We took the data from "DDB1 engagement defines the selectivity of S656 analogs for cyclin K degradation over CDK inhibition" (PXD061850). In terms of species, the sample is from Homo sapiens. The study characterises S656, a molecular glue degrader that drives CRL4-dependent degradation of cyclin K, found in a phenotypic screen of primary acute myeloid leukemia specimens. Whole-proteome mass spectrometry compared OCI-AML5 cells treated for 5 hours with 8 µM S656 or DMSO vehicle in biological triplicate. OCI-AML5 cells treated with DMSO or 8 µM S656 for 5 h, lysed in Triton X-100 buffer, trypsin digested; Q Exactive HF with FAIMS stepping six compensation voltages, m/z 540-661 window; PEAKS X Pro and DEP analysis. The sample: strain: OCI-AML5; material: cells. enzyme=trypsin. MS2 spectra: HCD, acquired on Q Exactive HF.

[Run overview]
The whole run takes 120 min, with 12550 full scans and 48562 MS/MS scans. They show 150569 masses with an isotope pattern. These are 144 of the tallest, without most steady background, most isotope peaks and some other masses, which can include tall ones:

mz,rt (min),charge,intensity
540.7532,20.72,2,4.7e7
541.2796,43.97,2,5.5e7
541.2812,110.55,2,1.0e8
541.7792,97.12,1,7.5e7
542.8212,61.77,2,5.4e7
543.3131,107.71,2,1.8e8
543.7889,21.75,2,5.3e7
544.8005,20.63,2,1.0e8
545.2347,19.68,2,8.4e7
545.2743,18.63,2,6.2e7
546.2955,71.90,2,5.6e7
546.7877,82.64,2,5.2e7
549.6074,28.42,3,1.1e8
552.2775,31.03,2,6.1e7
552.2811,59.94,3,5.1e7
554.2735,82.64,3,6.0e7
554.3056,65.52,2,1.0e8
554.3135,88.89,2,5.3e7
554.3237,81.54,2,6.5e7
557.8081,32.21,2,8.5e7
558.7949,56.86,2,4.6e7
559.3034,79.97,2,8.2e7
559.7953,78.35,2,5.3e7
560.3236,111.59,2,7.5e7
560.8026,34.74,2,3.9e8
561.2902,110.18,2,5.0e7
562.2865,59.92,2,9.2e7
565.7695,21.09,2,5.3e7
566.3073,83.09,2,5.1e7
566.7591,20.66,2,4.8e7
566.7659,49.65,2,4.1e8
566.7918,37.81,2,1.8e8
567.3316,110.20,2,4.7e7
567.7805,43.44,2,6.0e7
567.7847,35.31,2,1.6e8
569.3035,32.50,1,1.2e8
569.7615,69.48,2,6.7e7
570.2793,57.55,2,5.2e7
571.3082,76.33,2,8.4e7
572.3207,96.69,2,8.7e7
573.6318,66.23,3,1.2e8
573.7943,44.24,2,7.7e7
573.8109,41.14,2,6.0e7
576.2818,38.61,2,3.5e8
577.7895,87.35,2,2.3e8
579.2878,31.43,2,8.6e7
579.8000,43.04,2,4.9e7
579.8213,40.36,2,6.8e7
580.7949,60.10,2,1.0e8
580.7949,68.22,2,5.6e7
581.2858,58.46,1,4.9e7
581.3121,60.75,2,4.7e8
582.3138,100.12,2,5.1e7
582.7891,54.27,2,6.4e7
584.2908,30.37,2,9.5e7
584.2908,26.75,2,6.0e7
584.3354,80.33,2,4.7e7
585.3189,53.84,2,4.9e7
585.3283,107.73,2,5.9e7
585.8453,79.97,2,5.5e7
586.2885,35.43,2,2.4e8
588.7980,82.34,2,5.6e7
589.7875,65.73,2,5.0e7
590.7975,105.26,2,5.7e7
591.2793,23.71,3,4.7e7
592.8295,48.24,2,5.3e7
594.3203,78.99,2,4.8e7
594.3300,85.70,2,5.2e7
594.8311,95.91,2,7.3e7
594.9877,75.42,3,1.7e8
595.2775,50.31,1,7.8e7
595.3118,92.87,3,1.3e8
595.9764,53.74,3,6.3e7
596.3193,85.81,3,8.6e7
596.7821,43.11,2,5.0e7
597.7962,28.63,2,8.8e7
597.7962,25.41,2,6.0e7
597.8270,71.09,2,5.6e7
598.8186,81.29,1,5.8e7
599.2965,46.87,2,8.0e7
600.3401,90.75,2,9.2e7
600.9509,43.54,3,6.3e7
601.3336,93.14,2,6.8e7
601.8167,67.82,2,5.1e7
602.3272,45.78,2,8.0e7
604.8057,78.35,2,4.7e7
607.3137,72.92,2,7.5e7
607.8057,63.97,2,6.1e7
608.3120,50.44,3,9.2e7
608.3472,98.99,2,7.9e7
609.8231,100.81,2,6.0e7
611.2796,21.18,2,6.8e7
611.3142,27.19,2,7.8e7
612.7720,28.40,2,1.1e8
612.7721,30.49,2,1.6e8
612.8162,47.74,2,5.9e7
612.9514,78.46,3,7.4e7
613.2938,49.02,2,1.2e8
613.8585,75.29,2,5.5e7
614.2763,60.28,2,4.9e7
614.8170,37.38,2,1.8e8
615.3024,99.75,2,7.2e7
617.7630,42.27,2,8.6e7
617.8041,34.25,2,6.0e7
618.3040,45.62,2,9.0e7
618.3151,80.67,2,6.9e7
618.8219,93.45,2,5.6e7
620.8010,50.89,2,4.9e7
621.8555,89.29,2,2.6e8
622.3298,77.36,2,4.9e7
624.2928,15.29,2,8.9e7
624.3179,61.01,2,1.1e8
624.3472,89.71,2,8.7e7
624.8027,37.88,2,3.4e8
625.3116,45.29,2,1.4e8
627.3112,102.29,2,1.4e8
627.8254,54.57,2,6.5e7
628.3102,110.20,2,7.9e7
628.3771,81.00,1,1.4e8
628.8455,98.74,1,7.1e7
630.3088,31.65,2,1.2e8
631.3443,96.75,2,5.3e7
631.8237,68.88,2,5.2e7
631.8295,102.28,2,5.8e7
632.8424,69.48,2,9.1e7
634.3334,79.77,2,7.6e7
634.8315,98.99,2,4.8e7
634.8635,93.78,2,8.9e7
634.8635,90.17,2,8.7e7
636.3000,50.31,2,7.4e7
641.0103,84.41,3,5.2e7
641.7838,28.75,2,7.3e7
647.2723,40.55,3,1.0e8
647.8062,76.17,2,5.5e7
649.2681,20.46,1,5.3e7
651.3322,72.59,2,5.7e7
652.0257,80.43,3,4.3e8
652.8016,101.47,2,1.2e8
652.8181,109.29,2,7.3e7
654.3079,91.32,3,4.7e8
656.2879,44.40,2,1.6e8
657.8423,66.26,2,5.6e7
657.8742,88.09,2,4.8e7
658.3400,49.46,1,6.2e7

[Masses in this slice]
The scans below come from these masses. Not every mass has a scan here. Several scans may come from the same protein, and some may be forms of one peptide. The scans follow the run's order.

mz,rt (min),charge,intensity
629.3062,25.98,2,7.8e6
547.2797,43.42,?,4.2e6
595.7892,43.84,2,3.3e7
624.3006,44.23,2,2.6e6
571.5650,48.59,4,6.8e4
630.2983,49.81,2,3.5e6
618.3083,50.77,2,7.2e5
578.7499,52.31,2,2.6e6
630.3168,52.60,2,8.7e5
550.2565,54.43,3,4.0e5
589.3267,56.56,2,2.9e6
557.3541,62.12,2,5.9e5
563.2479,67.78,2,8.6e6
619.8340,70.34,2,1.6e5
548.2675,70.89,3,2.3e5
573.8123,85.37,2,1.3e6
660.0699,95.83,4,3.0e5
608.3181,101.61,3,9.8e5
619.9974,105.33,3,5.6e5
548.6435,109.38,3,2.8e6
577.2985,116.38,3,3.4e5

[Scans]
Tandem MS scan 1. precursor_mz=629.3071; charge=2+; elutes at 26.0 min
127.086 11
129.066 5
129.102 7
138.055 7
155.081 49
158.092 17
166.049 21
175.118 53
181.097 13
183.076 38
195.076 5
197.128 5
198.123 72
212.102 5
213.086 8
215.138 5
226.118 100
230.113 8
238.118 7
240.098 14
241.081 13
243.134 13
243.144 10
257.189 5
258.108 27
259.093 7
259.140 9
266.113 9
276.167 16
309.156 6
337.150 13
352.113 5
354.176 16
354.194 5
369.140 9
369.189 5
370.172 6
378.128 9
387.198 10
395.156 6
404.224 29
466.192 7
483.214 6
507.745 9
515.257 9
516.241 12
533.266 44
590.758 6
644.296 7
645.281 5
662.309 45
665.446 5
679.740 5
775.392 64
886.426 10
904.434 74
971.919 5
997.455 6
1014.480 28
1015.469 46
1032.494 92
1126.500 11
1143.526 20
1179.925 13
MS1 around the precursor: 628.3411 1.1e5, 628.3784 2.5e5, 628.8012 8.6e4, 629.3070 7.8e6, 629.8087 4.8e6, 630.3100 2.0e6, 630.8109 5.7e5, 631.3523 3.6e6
Hits:
* [Delta:H(2)C(2)]-AQQELEEQTR (prob. 0.85)
* something unlisted (prob. 0.15)
From: Moesin (MSN, P26038)
Marked peaks: {"175.118": "y1", "276.167": "y2", "404.224": "y3", "533.266": "y4", "662.309": "y5", "775.392": "y6", "904.434": "y7", "1032.494": "y8", "226.118": "b2", "354.176": "b3", "483.214": "b4", "158.092": "y1-NH3", "259.140": "y2-NH3", "387.198": "y3-NH3", "515.257": "y4-H2O", "516.241": "y4-NH3", "644.296": "y5-H2O", "645.281": "y5-NH3", "886.426": "y7-H2O", "1014.480": "y8-H2O", "1015.469": "y8-NH3", "507.745": "y8-H2O++", "1143.526": "y9-NH3", "337.150": "b3-NH3", "466.192": "b4-NH3", "198.123": "a2", "212.102": "internal-QT-H2O", "215.138": "internal-EL-CO", "230.113": "internal-QT", "240.098": "internal-QE-H2O", "241.081": "internal-EE-H2O", "243.134": "internal-EL", "258.108": "internal-QE", "259.093": "internal-EE"}

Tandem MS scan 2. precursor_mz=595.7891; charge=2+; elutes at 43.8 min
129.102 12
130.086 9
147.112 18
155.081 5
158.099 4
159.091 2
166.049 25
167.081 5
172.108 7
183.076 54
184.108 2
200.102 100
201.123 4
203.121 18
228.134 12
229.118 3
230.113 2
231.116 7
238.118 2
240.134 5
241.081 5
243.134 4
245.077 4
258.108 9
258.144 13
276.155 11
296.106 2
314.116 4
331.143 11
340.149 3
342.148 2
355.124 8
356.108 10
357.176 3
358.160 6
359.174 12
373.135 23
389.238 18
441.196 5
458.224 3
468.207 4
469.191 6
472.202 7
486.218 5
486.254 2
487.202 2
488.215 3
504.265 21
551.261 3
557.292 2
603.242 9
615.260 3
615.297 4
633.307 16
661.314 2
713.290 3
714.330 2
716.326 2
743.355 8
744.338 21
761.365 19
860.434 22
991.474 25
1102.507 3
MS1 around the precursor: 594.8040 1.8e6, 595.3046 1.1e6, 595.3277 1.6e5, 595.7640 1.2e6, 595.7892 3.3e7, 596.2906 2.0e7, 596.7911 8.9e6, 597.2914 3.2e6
Hits:
* AQMVQEDLEK (prob. 0.99)
From: Moesin (MSN, P26038)
Marked peaks: {"147.112": "y1", "276.155": "y2", "389.238": "y3", "504.265": "y4", "633.307": "y5", "761.365": "y6", "860.434": "y7", "991.474": "y8", "200.102": "b2", "331.143": "b3", "129.102": "y1-H2O", "130.086": "y1-NH3", "258.144": "y2-H2O", "486.254": "y4-H2O", "615.297": "y5-H2O", "743.355": "y6-H2O", "744.338": "y6-NH3", "1102.507": "y9-NH3", "551.261": "y9-H2O++", "183.076": "b2-NH3", "314.116": "b3-NH3", "172.108": "a2", "201.123": "internal-DL-CO", "203.121": "internal-MV-CO", "228.134": "internal-VQ", "229.118": "internal-DL", "230.113": "internal-QE-CO", "231.116": "internal-MV", "243.134": "internal-LE", "245.077": "internal-ED", "258.108": "internal-QE", "340.149": "internal-EDL-H2O", "355.124": "internal-QED-H2O", "357.176": "internal-VQE", "358.160": "internal-EDL", "359.174": "internal-QMV", "373.135": "internal-QED", "472.202": "internal-VQED", "486.218": "internal-QEDL", "487.202": "internal-EDLE", "488.215": "internal-MVQE"}

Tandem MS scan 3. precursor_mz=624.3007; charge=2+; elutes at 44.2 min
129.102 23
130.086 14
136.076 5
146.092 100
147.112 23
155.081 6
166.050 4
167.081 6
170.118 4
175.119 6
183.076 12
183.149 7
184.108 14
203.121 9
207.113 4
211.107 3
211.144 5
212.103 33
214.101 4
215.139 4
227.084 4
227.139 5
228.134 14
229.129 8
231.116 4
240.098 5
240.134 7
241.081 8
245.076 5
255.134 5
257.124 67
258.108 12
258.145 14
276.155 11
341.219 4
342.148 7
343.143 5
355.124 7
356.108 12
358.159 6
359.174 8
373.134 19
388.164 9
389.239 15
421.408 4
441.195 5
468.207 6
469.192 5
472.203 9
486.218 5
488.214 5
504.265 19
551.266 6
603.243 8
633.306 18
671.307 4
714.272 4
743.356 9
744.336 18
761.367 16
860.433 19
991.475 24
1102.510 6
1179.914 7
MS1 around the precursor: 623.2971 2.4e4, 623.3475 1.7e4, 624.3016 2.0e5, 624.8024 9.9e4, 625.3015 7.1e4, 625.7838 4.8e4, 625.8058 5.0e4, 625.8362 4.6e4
Compared with scan 2, this peptide measures about 57.02 Da heavier. Recurring here: that scan's y1, y2, y3, y4, y5, y6, y7 and y8. Moved by the same mass: scan 2's b2 to 257.124, b3 to 388.164.
Hits:
* [Carbamidomethyl]-AQMVQEDLEK (prob. 0.70)
* something unlisted (prob. 0.30)
From: Moesin (MSN, P26038), if the peptide is right
Marked peaks: {"147.112": "y1", "276.155": "y2", "389.239": "y3", "504.265": "y4", "633.306": "y5", "761.367": "y6", "860.433": "y7", "991.475": "y8", "257.124": "b2", "388.164": "b3", "744.336": "b6", "129.102": "y1-H2O", "130.086": "y1-NH3", "258.145": "y2-H2O", "743.356": "y6-H2O", "1102.510": "y9-NH3", "551.266": "y9-H2O++", "240.098": "b2-NH3", "229.129": "a2", "203.121": "internal-MV-CO", "228.134": "internal-VQ", "231.116": "internal-MV", "245.076": "internal-ED", "258.108": "internal-QE", "355.124": "internal-QED-H2O", "358.159": "internal-EDL", "359.174": "internal-QMV", "373.134": "internal-QED", "472.203": "internal-VQED", "486.218": "internal-QEDL", "488.214": "internal-MVQE"}

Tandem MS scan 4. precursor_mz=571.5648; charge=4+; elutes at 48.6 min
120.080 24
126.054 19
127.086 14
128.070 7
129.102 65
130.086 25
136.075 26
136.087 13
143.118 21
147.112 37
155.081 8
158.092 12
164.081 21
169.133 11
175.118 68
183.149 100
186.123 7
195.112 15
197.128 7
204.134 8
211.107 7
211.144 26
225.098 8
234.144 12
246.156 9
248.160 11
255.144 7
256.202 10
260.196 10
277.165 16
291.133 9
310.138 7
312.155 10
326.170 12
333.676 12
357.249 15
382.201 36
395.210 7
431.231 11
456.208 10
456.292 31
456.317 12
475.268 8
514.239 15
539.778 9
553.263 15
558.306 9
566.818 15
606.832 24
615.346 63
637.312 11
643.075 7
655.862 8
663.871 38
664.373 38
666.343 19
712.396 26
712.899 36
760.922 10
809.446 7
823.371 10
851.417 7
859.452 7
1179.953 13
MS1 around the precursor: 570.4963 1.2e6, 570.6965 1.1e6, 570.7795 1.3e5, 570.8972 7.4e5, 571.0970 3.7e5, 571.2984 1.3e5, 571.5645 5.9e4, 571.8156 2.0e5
Hits: not identified

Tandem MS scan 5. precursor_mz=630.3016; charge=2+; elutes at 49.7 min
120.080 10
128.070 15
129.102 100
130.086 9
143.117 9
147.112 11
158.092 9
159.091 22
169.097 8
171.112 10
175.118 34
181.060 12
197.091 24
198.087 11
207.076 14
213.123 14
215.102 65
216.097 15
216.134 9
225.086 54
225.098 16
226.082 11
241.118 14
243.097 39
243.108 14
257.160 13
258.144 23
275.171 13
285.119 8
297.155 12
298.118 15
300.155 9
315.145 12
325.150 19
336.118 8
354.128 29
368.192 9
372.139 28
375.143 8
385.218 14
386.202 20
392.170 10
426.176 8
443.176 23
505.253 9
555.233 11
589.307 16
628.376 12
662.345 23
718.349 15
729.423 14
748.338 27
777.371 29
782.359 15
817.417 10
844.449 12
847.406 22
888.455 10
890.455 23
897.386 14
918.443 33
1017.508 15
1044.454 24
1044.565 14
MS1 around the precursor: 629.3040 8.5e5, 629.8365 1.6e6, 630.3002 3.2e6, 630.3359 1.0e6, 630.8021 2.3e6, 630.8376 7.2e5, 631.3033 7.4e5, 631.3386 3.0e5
Hits:
* [Delta:H(2)C(2)]-ESEAVEWQQK (prob. 0.90)
From: Moesin (MSN, P26038)
Marked peaks: {"147.112": "y1", "275.171": "y2", "589.307": "y4", "718.349": "y5", "817.417": "y6", "888.455": "y7", "243.097": "b2", "372.139": "b3", "443.176": "b4", "129.102": "y1-H2O", "130.086": "y1-NH3", "257.160": "y2-H2O", "258.144": "y2-NH3", "385.218": "y3-H2O", "386.202": "y3-NH3", "225.086": "b2-H2O", "354.128": "b3-H2O", "128.070": "a1", "215.102": "a2", "300.155": "internal-EAV", "159.091": "immonium W"}

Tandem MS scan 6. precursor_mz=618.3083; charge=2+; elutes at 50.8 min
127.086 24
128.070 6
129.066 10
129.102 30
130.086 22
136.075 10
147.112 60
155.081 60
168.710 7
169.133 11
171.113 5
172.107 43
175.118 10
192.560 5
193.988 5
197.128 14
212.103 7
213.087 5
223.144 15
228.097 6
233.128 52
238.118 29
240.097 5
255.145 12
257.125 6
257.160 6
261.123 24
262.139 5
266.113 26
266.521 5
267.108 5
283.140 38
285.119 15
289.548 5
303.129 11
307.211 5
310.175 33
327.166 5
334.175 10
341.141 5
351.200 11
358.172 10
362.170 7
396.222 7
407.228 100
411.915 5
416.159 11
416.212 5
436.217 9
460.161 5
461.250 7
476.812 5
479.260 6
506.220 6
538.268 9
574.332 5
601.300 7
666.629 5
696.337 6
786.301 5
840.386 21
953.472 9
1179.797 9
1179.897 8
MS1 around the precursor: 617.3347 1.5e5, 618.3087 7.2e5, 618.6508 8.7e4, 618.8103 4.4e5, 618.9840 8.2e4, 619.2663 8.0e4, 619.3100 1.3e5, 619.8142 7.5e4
Hits:
* [Delta:H(2)C(2)]-QQIGSSAMPYK (prob. 0.90)
From: Adenylosuccinate lyase (ADSL, P30566)
Marked peaks: {"147.112": "y1", "310.175": "y2", "407.228": "y3", "538.268": "y4", "696.337": "y6", "840.386": "y8", "953.472": "y9", "155.081": "b1", "283.140": "b2", "396.222": "b3", "129.102": "y1-H2O", "130.086": "y1-NH3", "266.113": "b2-NH3", "436.217": "b4-NH3", "127.086": "a1", "255.145": "a2", "171.113": "internal-IG", "233.128": "internal-PY-CO", "261.123": "internal-PY", "303.129": "internal-GSSA", "136.075": "immonium Y"}

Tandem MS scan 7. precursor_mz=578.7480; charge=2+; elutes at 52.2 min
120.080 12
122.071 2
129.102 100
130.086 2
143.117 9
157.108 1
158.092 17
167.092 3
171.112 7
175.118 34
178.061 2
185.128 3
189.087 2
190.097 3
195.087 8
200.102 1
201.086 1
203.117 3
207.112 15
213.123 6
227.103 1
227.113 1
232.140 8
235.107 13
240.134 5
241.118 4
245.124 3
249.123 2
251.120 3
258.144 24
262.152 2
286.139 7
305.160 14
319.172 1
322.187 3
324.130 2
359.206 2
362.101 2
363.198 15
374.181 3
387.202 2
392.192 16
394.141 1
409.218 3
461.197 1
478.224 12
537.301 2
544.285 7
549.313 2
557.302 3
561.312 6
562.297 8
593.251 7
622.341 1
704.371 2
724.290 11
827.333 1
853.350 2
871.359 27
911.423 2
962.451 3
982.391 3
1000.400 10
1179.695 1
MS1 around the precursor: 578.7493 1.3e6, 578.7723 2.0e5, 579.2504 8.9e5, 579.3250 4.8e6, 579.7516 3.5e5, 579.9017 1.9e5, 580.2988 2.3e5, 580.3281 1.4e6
Hits:
* [Carbamidomethyl]-VEFMDDTSR (prob. 0.90)
From: Small ribosomal subunit protein eS28 (RPS28, P62857)
Marked peaks: {"175.118": "y1", "262.152": "y2", "363.198": "y3", "478.224": "y4", "593.251": "y5", "724.290": "y6", "871.359": "y7", "1000.400": "y8", "286.139": "b2", "157.108": "y1-H2O", "158.092": "y1-NH3", "245.124": "y2-NH3", "461.197": "y4-NH3", "853.350": "y7-H2O", "129.102": "a1", "258.144": "a2", "189.087": "internal-TS", "362.101": "internal-MDD", "394.141": "internal-FMD", "120.080": "immonium F"}

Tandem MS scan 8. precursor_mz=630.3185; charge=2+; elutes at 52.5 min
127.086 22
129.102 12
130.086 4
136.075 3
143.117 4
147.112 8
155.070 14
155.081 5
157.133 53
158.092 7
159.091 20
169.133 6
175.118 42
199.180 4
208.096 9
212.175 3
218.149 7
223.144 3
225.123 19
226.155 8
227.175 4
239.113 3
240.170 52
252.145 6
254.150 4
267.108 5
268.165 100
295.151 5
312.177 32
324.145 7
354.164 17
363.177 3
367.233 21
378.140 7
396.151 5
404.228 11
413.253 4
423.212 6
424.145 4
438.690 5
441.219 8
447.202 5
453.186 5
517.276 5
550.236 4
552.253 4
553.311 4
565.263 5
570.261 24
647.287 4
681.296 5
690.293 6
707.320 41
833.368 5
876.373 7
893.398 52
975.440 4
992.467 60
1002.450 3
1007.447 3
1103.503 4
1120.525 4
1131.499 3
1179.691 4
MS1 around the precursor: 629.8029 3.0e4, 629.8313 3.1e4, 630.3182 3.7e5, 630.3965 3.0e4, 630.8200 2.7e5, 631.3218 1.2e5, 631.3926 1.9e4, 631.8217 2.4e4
Hits:
* [Delta:H(2)C(2)]-IQVWHEEHR (prob. 0.90)
From: Moesin (MSN, P26038)
Marked peaks: {"175.118": "y1", "312.177": "y2", "441.219": "y3", "570.261": "y4", "707.320": "y5", "354.164": "y5++", "893.398": "y6", "447.202": "y6++", "992.467": "y7", "1120.525": "y8", "268.165": "b2", "367.233": "b3", "553.311": "b4", "158.092": "y1-NH3", "295.151": "y2-NH3", "423.212": "y3-H2O", "552.253": "y4-H2O", "690.293": "y5-NH3", "876.373": "y6-NH3", "438.690": "y6-NH3++", "975.440": "y7-NH3", "1103.503": "y8-NH3", "240.170": "a2", "239.113": "internal-HE-CO", "267.108": "internal-HE", "324.145": "internal-WH", "378.140": "internal-HEE-H2O", "396.151": "internal-HEE", "453.186": "internal-WHE", "159.091": "immonium W"}

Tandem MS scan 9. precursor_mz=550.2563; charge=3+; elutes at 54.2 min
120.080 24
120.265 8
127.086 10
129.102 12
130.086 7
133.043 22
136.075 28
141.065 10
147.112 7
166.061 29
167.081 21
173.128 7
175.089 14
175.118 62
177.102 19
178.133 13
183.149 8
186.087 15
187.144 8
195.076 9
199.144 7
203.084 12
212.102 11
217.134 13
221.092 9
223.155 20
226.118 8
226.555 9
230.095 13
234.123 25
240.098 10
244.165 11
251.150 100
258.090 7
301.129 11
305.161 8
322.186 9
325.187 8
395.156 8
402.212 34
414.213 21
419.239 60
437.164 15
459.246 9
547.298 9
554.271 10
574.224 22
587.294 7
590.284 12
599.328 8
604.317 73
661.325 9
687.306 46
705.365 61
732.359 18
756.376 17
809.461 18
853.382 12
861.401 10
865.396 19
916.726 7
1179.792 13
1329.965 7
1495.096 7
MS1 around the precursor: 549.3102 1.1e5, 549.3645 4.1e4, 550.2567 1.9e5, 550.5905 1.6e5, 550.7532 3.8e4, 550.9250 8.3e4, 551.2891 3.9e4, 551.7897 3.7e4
Hits:
* LHYGTDPC[Carbamidomethyl]TGQPFR (prob. 0.99)
From: FAD synthase (FLAD1, Q8NFF5)
Marked peaks: {"175.118": "y1", "322.186": "y2", "419.239": "y3", "547.298": "y4", "604.317": "y5", "705.365": "y6", "865.396": "y7", "251.150": "b2", "414.213": "b3", "687.306": "b6", "305.161": "y2-NH3", "402.212": "y3-NH3", "587.294": "y5-NH3", "554.271": "b5-H2O", "223.155": "a2", "186.087": "internal-GQ", "221.092": "internal-YG", "226.118": "internal-QP", "230.095": "internal-PC[Carbamidomethyl]-CO", "258.090": "internal-PC[Carbamidomethyl]", "301.129": "internal-HY", "437.164": "internal-YGTD", "120.080": "immonium F", "133.043": "immonium C(cam)", "136.075": "immonium Y"}

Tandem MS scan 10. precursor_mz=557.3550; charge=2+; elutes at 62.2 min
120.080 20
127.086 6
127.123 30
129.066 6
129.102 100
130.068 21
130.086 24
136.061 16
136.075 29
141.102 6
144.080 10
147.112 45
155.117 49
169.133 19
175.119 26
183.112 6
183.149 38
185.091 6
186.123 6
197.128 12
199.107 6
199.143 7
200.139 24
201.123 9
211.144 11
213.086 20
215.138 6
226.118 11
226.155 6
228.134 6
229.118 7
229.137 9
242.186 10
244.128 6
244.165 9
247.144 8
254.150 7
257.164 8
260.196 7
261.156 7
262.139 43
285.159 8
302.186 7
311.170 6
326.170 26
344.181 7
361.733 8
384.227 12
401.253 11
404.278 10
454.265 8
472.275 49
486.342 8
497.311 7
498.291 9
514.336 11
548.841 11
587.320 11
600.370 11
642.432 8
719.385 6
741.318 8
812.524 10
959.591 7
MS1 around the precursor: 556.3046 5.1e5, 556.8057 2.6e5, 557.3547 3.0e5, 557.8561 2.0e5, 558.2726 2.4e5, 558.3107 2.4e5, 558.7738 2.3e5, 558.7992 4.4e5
Hits:
* [Delta:H(2)C(2)]-KFVIKPIDK (prob. 0.90)
From: Moesin (MSN, P26038) (or a close relative)
Marked peaks: {"147.112": "y1", "262.139": "y2", "472.275": "y4", "600.370": "y5", "812.524": "y7", "959.591": "y8", "155.117": "b1", "302.186": "b2", "401.253": "b3", "514.336": "b4", "642.432": "b5", "129.102": "y1-H2O", "130.086": "y1-NH3", "244.128": "y2-H2O", "454.265": "y4-H2O", "285.159": "b2-NH3", "384.227": "b3-NH3", "497.311": "b4-NH3", "361.733": "b6-NH3++", "127.123": "a1", "486.342": "a4", "548.841": "parent-NH3++", "183.149": "internal-PI-CO", "201.123": "internal-ID-CO", "211.144": "internal-PI", "226.155": "internal-KP", "229.118": "internal-ID", "242.186": "internal-IK", "247.144": "internal-FV", "326.170": "internal-PID", "120.080": "immonium F"}

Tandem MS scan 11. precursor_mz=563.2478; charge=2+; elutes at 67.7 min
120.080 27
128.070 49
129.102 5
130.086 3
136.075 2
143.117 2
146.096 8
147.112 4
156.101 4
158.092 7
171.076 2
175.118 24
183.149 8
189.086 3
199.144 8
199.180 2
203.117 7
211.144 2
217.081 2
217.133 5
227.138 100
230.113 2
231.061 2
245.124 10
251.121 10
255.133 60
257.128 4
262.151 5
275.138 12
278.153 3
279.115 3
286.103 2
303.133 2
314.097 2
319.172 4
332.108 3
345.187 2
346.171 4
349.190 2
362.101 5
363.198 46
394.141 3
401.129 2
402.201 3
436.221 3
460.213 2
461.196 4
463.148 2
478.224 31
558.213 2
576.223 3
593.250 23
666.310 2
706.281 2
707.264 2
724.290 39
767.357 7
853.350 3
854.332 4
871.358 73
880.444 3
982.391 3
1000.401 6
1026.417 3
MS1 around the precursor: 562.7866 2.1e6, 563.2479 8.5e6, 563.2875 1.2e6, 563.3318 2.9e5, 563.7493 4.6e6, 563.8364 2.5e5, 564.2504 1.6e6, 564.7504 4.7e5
Compared with scan 7, the neutral mass is about 31.00 Da lighter. Shared peaks include scan 7's y1, y2, y3, y4, y5, y6, y7 and y8. Moved by the same mass: that scan's b2 to 255.133.
Hits:
* [Delta:H(2)C(2)]-VEFMDDTSR (prob. 0.85)
* something unlisted (prob. 0.15)
From: Small ribosomal subunit protein eS28 (RPS28, P62857)
Marked peaks: {"175.118": "y1", "262.151": "y2", "363.198": "y3", "478.224": "y4", "593.250": "y5", "724.290": "y6", "871.358": "y7", "1000.401": "y8", "255.133": "b2", "402.201": "b3", "158.092": "y1-NH3", "245.124": "y2-NH3", "345.187": "y3-H2O", "346.171": "y3-NH3", "460.213": "y4-H2O", "461.196": "y4-NH3", "576.223": "y5-NH3", "706.281": "y6-H2O", "707.264": "y6-NH3", "853.350": "y7-H2O", "854.332": "y7-NH3", "982.391": "y8-H2O", "227.138": "a2", "171.076": "internal-TS-H2O", "189.086": "internal-TS", "217.081": "internal-DT", "231.061": "internal-DD", "251.121": "internal-FM-CO", "279.115": "internal-FM", "314.097": "internal-DDT-H2O", "332.108": "internal-DDT", "362.101": "internal-MDD", "394.141": "internal-FMD", "463.148": "internal-MDDT", "120.080": "immonium F"}

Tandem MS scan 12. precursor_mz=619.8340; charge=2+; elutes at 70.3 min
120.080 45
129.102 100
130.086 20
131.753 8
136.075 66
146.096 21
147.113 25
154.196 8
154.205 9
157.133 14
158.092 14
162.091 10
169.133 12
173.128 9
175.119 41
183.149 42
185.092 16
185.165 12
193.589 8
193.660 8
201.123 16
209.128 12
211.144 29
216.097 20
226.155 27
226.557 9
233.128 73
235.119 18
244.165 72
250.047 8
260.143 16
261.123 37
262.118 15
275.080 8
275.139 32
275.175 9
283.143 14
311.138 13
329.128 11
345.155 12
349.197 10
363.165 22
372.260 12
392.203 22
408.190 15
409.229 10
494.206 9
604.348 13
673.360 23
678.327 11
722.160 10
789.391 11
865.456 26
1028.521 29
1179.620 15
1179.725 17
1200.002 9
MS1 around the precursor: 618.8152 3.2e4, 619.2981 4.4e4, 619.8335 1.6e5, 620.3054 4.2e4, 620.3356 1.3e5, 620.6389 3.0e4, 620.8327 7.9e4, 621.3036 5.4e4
Hits:
* LPYFNTMKPK (prob. 0.99)
From: Cyclin-dependent kinase 12 (CDK12, Q9NYV4) (or a close relative)
Marked peaks: {"147.113": "y1", "244.165": "y2", "372.260": "y3", "604.348": "y5", "865.456": "y7", "1028.521": "y8", "211.144": "b2", "129.102": "y1-H2O", "130.086": "y1-NH3", "226.155": "y2-H2O", "183.149": "a2", "345.155": "internal-FNT-H2O", "363.165": "internal-FNT", "408.190": "internal-PYF", "494.206": "internal-FNTM", "120.080": "immonium F", "136.075": "immonium Y"}

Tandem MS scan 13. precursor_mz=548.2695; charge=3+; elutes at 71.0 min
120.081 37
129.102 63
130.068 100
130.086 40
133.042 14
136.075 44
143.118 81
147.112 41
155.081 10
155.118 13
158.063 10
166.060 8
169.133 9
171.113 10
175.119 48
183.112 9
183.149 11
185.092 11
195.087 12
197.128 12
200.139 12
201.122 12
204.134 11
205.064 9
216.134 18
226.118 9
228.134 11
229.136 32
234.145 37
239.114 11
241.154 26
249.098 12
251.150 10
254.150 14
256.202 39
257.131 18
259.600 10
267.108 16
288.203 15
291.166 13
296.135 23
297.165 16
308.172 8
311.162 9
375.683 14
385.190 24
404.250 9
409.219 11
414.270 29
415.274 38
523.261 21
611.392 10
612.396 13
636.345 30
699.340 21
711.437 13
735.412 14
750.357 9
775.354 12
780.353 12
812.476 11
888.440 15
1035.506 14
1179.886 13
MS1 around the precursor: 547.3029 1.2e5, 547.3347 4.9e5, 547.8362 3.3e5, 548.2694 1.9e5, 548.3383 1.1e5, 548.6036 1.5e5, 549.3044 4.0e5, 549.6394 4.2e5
Hits:
* [Delta:H(2)C(2)]-MVQVHELSC[Carbamidomethyl]EGISK (prob. 0.90)
From: Protein transport protein Sec23B (SEC23B, Q15437)
Marked peaks: {"147.112": "y1", "234.145": "y2", "404.250": "y4", "780.353": "y7", "158.063": "b1", "257.131": "b2", "385.190": "b3", "311.162": "b5++", "750.357": "b6", "375.683": "b6++", "129.102": "y1-H2O", "130.086": "y1-NH3", "216.134": "y2-H2O", "130.068": "a1", "229.136": "a2", "133.042": "immonium C(cam)"}

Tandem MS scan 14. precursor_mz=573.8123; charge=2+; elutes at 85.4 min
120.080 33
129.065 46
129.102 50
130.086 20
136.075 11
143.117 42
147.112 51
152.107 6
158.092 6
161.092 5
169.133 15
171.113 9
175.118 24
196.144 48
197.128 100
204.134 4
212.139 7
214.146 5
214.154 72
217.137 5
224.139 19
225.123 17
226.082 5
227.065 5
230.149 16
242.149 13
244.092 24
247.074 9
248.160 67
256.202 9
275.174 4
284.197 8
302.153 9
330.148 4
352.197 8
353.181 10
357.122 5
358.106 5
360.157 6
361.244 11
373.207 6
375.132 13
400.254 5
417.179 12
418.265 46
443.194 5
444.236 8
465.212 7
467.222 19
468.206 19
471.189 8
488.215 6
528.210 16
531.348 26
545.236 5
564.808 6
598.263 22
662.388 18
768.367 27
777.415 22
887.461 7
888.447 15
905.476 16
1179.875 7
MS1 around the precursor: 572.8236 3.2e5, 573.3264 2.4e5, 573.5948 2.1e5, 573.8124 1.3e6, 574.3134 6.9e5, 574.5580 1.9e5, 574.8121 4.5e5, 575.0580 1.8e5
Hits:
* QIQDMLGLTK (prob. 0.99)
From: Protein transport protein Sec23B (SEC23B, Q15437)
Marked peaks: {"147.112": "y1", "248.160": "y2", "361.244": "y3", "418.265": "y4", "531.348": "y5", "662.388": "y6", "777.415": "y7", "905.476": "y8", "242.149": "b2", "129.102": "y1-H2O", "130.086": "y1-NH3", "230.149": "y2-H2O", "400.254": "y4-H2O", "887.461": "y8-H2O", "888.447": "y8-NH3", "444.236": "y8-H2O++", "224.139": "b2-H2O", "225.123": "b2-NH3", "352.197": "b3-H2O", "353.181": "b3-NH3", "467.222": "b4-H2O", "468.206": "b4-NH3", "598.263": "b5-H2O", "768.367": "b7-H2O", "214.154": "a2", "564.808": "parent-H2O++", "143.117": "internal-LG-CO", "171.113": "internal-LG", "244.092": "internal-QD", "247.074": "internal-DM", "284.197": "internal-LGL", "302.153": "internal-MLG", "360.157": "internal-DML", "375.132": "internal-QDM", "417.179": "internal-DMLG", "488.215": "internal-IQDM"}

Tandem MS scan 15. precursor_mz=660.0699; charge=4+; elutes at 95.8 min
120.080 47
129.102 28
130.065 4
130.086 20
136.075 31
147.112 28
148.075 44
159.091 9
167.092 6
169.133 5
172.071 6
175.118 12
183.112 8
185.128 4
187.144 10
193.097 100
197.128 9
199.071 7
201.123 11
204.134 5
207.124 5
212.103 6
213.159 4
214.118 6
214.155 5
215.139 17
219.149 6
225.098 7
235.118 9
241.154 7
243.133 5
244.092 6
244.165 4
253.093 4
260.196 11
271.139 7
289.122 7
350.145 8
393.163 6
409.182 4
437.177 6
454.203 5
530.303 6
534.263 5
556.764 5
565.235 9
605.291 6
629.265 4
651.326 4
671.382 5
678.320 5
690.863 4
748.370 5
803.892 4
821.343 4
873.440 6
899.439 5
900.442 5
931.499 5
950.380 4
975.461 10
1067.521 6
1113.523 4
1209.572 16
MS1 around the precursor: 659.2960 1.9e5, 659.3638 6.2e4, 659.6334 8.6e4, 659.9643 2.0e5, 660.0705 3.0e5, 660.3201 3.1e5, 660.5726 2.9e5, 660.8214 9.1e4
Hits:
* [Carbamidomethyl]-YPDSHQLFVGNLPHDIDENELK (prob. 0.30)
* YPDSH[Carbamidomethyl]QLFVGNLPHDIDENELK (prob. 0.10)
* something unlisted (prob. 0.60)
The fragments leave the site open.
From: Ras GTPase-activating protein-binding protein 2 (G3BP2, Q9UN86), if the peptide is right
Marked peaks (top candidate): {"147.112": "y1", "260.196": "y2", "975.461": "y8", "556.764": "y9++", "1209.572": "y10", "605.291": "y10++", "393.163": "b6++", "129.102": "y1-H2O", "130.086": "y1-NH3", "193.097": "a1", "172.071": "internal-GN", "207.124": "internal-PH-CO", "215.139": "internal-EL-CO", "225.098": "internal-SH", "235.118": "internal-PH", "243.133": "internal-EL", "244.092": "internal-EN", "253.093": "internal-HD", "271.139": "internal-VGN", "350.145": "internal-PHD", "437.177": "internal-PDSH", "565.235": "internal-PDSHQ", "678.320": "internal-PDSHQL", "120.080": "immonium F", "136.075": "immonium Y"}

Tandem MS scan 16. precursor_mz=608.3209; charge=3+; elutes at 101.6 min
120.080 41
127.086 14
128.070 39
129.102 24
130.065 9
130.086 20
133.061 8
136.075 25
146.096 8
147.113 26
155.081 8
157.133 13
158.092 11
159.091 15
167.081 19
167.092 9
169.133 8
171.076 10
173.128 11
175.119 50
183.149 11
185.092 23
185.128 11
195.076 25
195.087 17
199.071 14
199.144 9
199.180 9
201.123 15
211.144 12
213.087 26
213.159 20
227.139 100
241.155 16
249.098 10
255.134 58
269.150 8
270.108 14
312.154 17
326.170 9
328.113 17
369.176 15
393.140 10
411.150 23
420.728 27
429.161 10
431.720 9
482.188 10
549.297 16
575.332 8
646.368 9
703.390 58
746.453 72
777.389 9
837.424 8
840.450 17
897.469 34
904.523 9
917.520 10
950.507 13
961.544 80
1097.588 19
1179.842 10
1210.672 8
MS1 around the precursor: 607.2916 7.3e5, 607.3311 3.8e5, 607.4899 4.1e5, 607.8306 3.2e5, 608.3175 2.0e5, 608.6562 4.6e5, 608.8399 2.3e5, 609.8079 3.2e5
Hits:
* [Delta:H(2)C(2)]-EGDTAILSLGHGAMVAVR (prob. 0.90)
From: tRNA (adenine(58)-N(1))-methyltransferase catalytic subunit TRMT61A (TRMT61A, Q96FX7)
Marked peaks: {"175.119": "y1", "575.332": "y5", "646.368": "y6", "703.390": "y7", "840.450": "y8", "420.728": "y8++", "897.469": "y9", "1097.588": "y11", "549.297": "y11++", "1210.672": "y12", "213.087": "b2", "328.113": "b3", "429.161": "b4", "158.092": "y1-NH3", "195.076": "b2-H2O", "411.150": "b4-H2O", "482.188": "b5-H2O", "128.070": "a1", "185.092": "a2"}

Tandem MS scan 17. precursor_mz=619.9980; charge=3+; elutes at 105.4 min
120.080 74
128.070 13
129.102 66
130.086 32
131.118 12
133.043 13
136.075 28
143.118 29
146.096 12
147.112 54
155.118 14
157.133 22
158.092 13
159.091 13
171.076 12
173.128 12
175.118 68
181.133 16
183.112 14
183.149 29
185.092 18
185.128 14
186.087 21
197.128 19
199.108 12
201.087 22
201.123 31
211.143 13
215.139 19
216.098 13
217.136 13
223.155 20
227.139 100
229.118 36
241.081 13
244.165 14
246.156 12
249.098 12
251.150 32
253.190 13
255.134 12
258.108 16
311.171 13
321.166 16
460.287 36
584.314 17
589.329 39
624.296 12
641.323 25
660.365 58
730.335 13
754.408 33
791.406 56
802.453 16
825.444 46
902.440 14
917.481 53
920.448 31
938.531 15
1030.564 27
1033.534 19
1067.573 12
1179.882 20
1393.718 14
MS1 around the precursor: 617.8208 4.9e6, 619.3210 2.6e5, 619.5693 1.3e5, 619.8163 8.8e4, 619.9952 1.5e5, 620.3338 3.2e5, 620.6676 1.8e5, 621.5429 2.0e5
Hits:
* [Delta:H(2)C(2)]-KTQEQLALEMAELTAR (prob. 0.40)
* something unlisted (prob. 0.60)
From: Moesin (MSN, P26038), if the peptide is right
Marked peaks: {"175.118": "y1", "246.156": "y2", "460.287": "y4", "589.329": "y5", "660.365": "y6", "791.406": "y7", "920.448": "y8", "1033.534": "y9", "155.118": "b1", "641.323": "b5", "321.166": "b5++", "754.408": "b6", "825.444": "b7", "938.531": "b8", "1067.573": "b9", "158.092": "y1-NH3", "902.440": "y8-H2O", "624.296": "b5-NH3"}

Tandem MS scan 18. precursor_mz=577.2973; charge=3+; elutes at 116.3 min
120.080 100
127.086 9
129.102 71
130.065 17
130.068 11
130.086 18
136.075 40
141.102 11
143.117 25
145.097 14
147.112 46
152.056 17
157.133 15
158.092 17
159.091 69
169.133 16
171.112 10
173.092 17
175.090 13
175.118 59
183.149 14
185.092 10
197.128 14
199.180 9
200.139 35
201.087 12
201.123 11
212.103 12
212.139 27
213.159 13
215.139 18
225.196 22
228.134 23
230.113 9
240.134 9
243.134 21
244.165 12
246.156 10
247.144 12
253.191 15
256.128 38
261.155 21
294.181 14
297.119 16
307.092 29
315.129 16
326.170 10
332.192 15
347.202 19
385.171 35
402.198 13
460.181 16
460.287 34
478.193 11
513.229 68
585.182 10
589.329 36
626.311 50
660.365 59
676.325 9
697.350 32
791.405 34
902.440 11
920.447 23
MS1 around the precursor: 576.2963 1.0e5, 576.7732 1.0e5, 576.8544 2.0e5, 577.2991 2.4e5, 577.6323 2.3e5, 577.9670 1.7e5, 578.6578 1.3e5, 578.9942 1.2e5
Hits:
* [Delta:H(2)C(2)]-TQEQLALEMAELTAR (prob. 0.90)
From: Moesin (MSN, P26038)
Marked peaks: {"175.118": "y1", "246.156": "y2", "347.202": "y3", "460.287": "y4", "589.329": "y5", "660.365": "y6", "791.405": "y7", "920.447": "y8", "256.128": "b2", "385.171": "b3", "513.229": "b4", "626.311": "b5", "697.350": "b6", "158.092": "y1-NH3", "902.440": "y8-H2O", "228.134": "a2"}

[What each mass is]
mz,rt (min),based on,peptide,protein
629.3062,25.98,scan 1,[Delta:H(2)C(2)]-AQQELEEQTR,MSN
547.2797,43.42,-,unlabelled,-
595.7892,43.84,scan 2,AQMVQEDLEK,MSN
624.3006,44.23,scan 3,[Carbamidomethyl]-AQMVQEDLEK (uncertain),"MSN, if the peptide is right"
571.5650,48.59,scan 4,unlabelled,-
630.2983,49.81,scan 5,[Delta:H(2)C(2)]-ESEAVEWQQK,MSN
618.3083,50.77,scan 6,[Delta:H(2)C(2)]-QQIGSSAMPYK,ADSL
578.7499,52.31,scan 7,[Carbamidomethyl]-VEFMDDTSR,RPS28
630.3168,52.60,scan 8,[Delta:H(2)C(2)]-IQVWHEEHR,MSN
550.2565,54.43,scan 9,LHYGTDPC[Carbamidomethyl]TGQPFR,FLAD1
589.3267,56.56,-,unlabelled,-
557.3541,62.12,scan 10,[Delta:H(2)C(2)]-KFVIKPIDK,MSN (or a close relative)
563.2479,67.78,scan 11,[Delta:H(2)C(2)]-VEFMDDTSR,RPS28
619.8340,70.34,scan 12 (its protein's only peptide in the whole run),LPYFNTMKPK,CDK12 (or a close relative) (rests on one peptide)
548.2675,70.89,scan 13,[Delta:H(2)C(2)]-MVQVHELSC[Carbamidomethyl]EGISK,SEC23B
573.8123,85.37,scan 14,QIQDMLGLTK,SEC23B
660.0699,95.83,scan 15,[Carbamidomethyl]-YPDSHQLFVGNLPHDIDENELK (only a guess),"G3BP2, if the peptide is right"
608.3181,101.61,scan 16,[Delta:H(2)C(2)]-EGDTAILSLGHGAMVAVR,TRMT61A
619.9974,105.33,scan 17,[Delta:H(2)C(2)]-KTQEQLALEMAELTAR (only a guess),"MSN, if the peptide is right"
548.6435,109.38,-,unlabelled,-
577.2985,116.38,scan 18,[Delta:H(2)C(2)]-TQEQLALEMAELTAR,MSN

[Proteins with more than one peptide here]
- Scans 1, 2, 5, 8, 10 and 18: 6 peptides of Moesin (MSN, P26038). These scans cover residues 172-180, 254-262, 361-370, 413-427 and 439-458 of its 577 residues. 1 of the peptides could also come from a close relative. Scans 3 and 17 may belong here too.
- Scans 13 and 14: 2 peptides of Protein transport protein Sec23B (SEC23B, Q15437). These scans cover residues 172-185 and 199-208 of its 767 residues.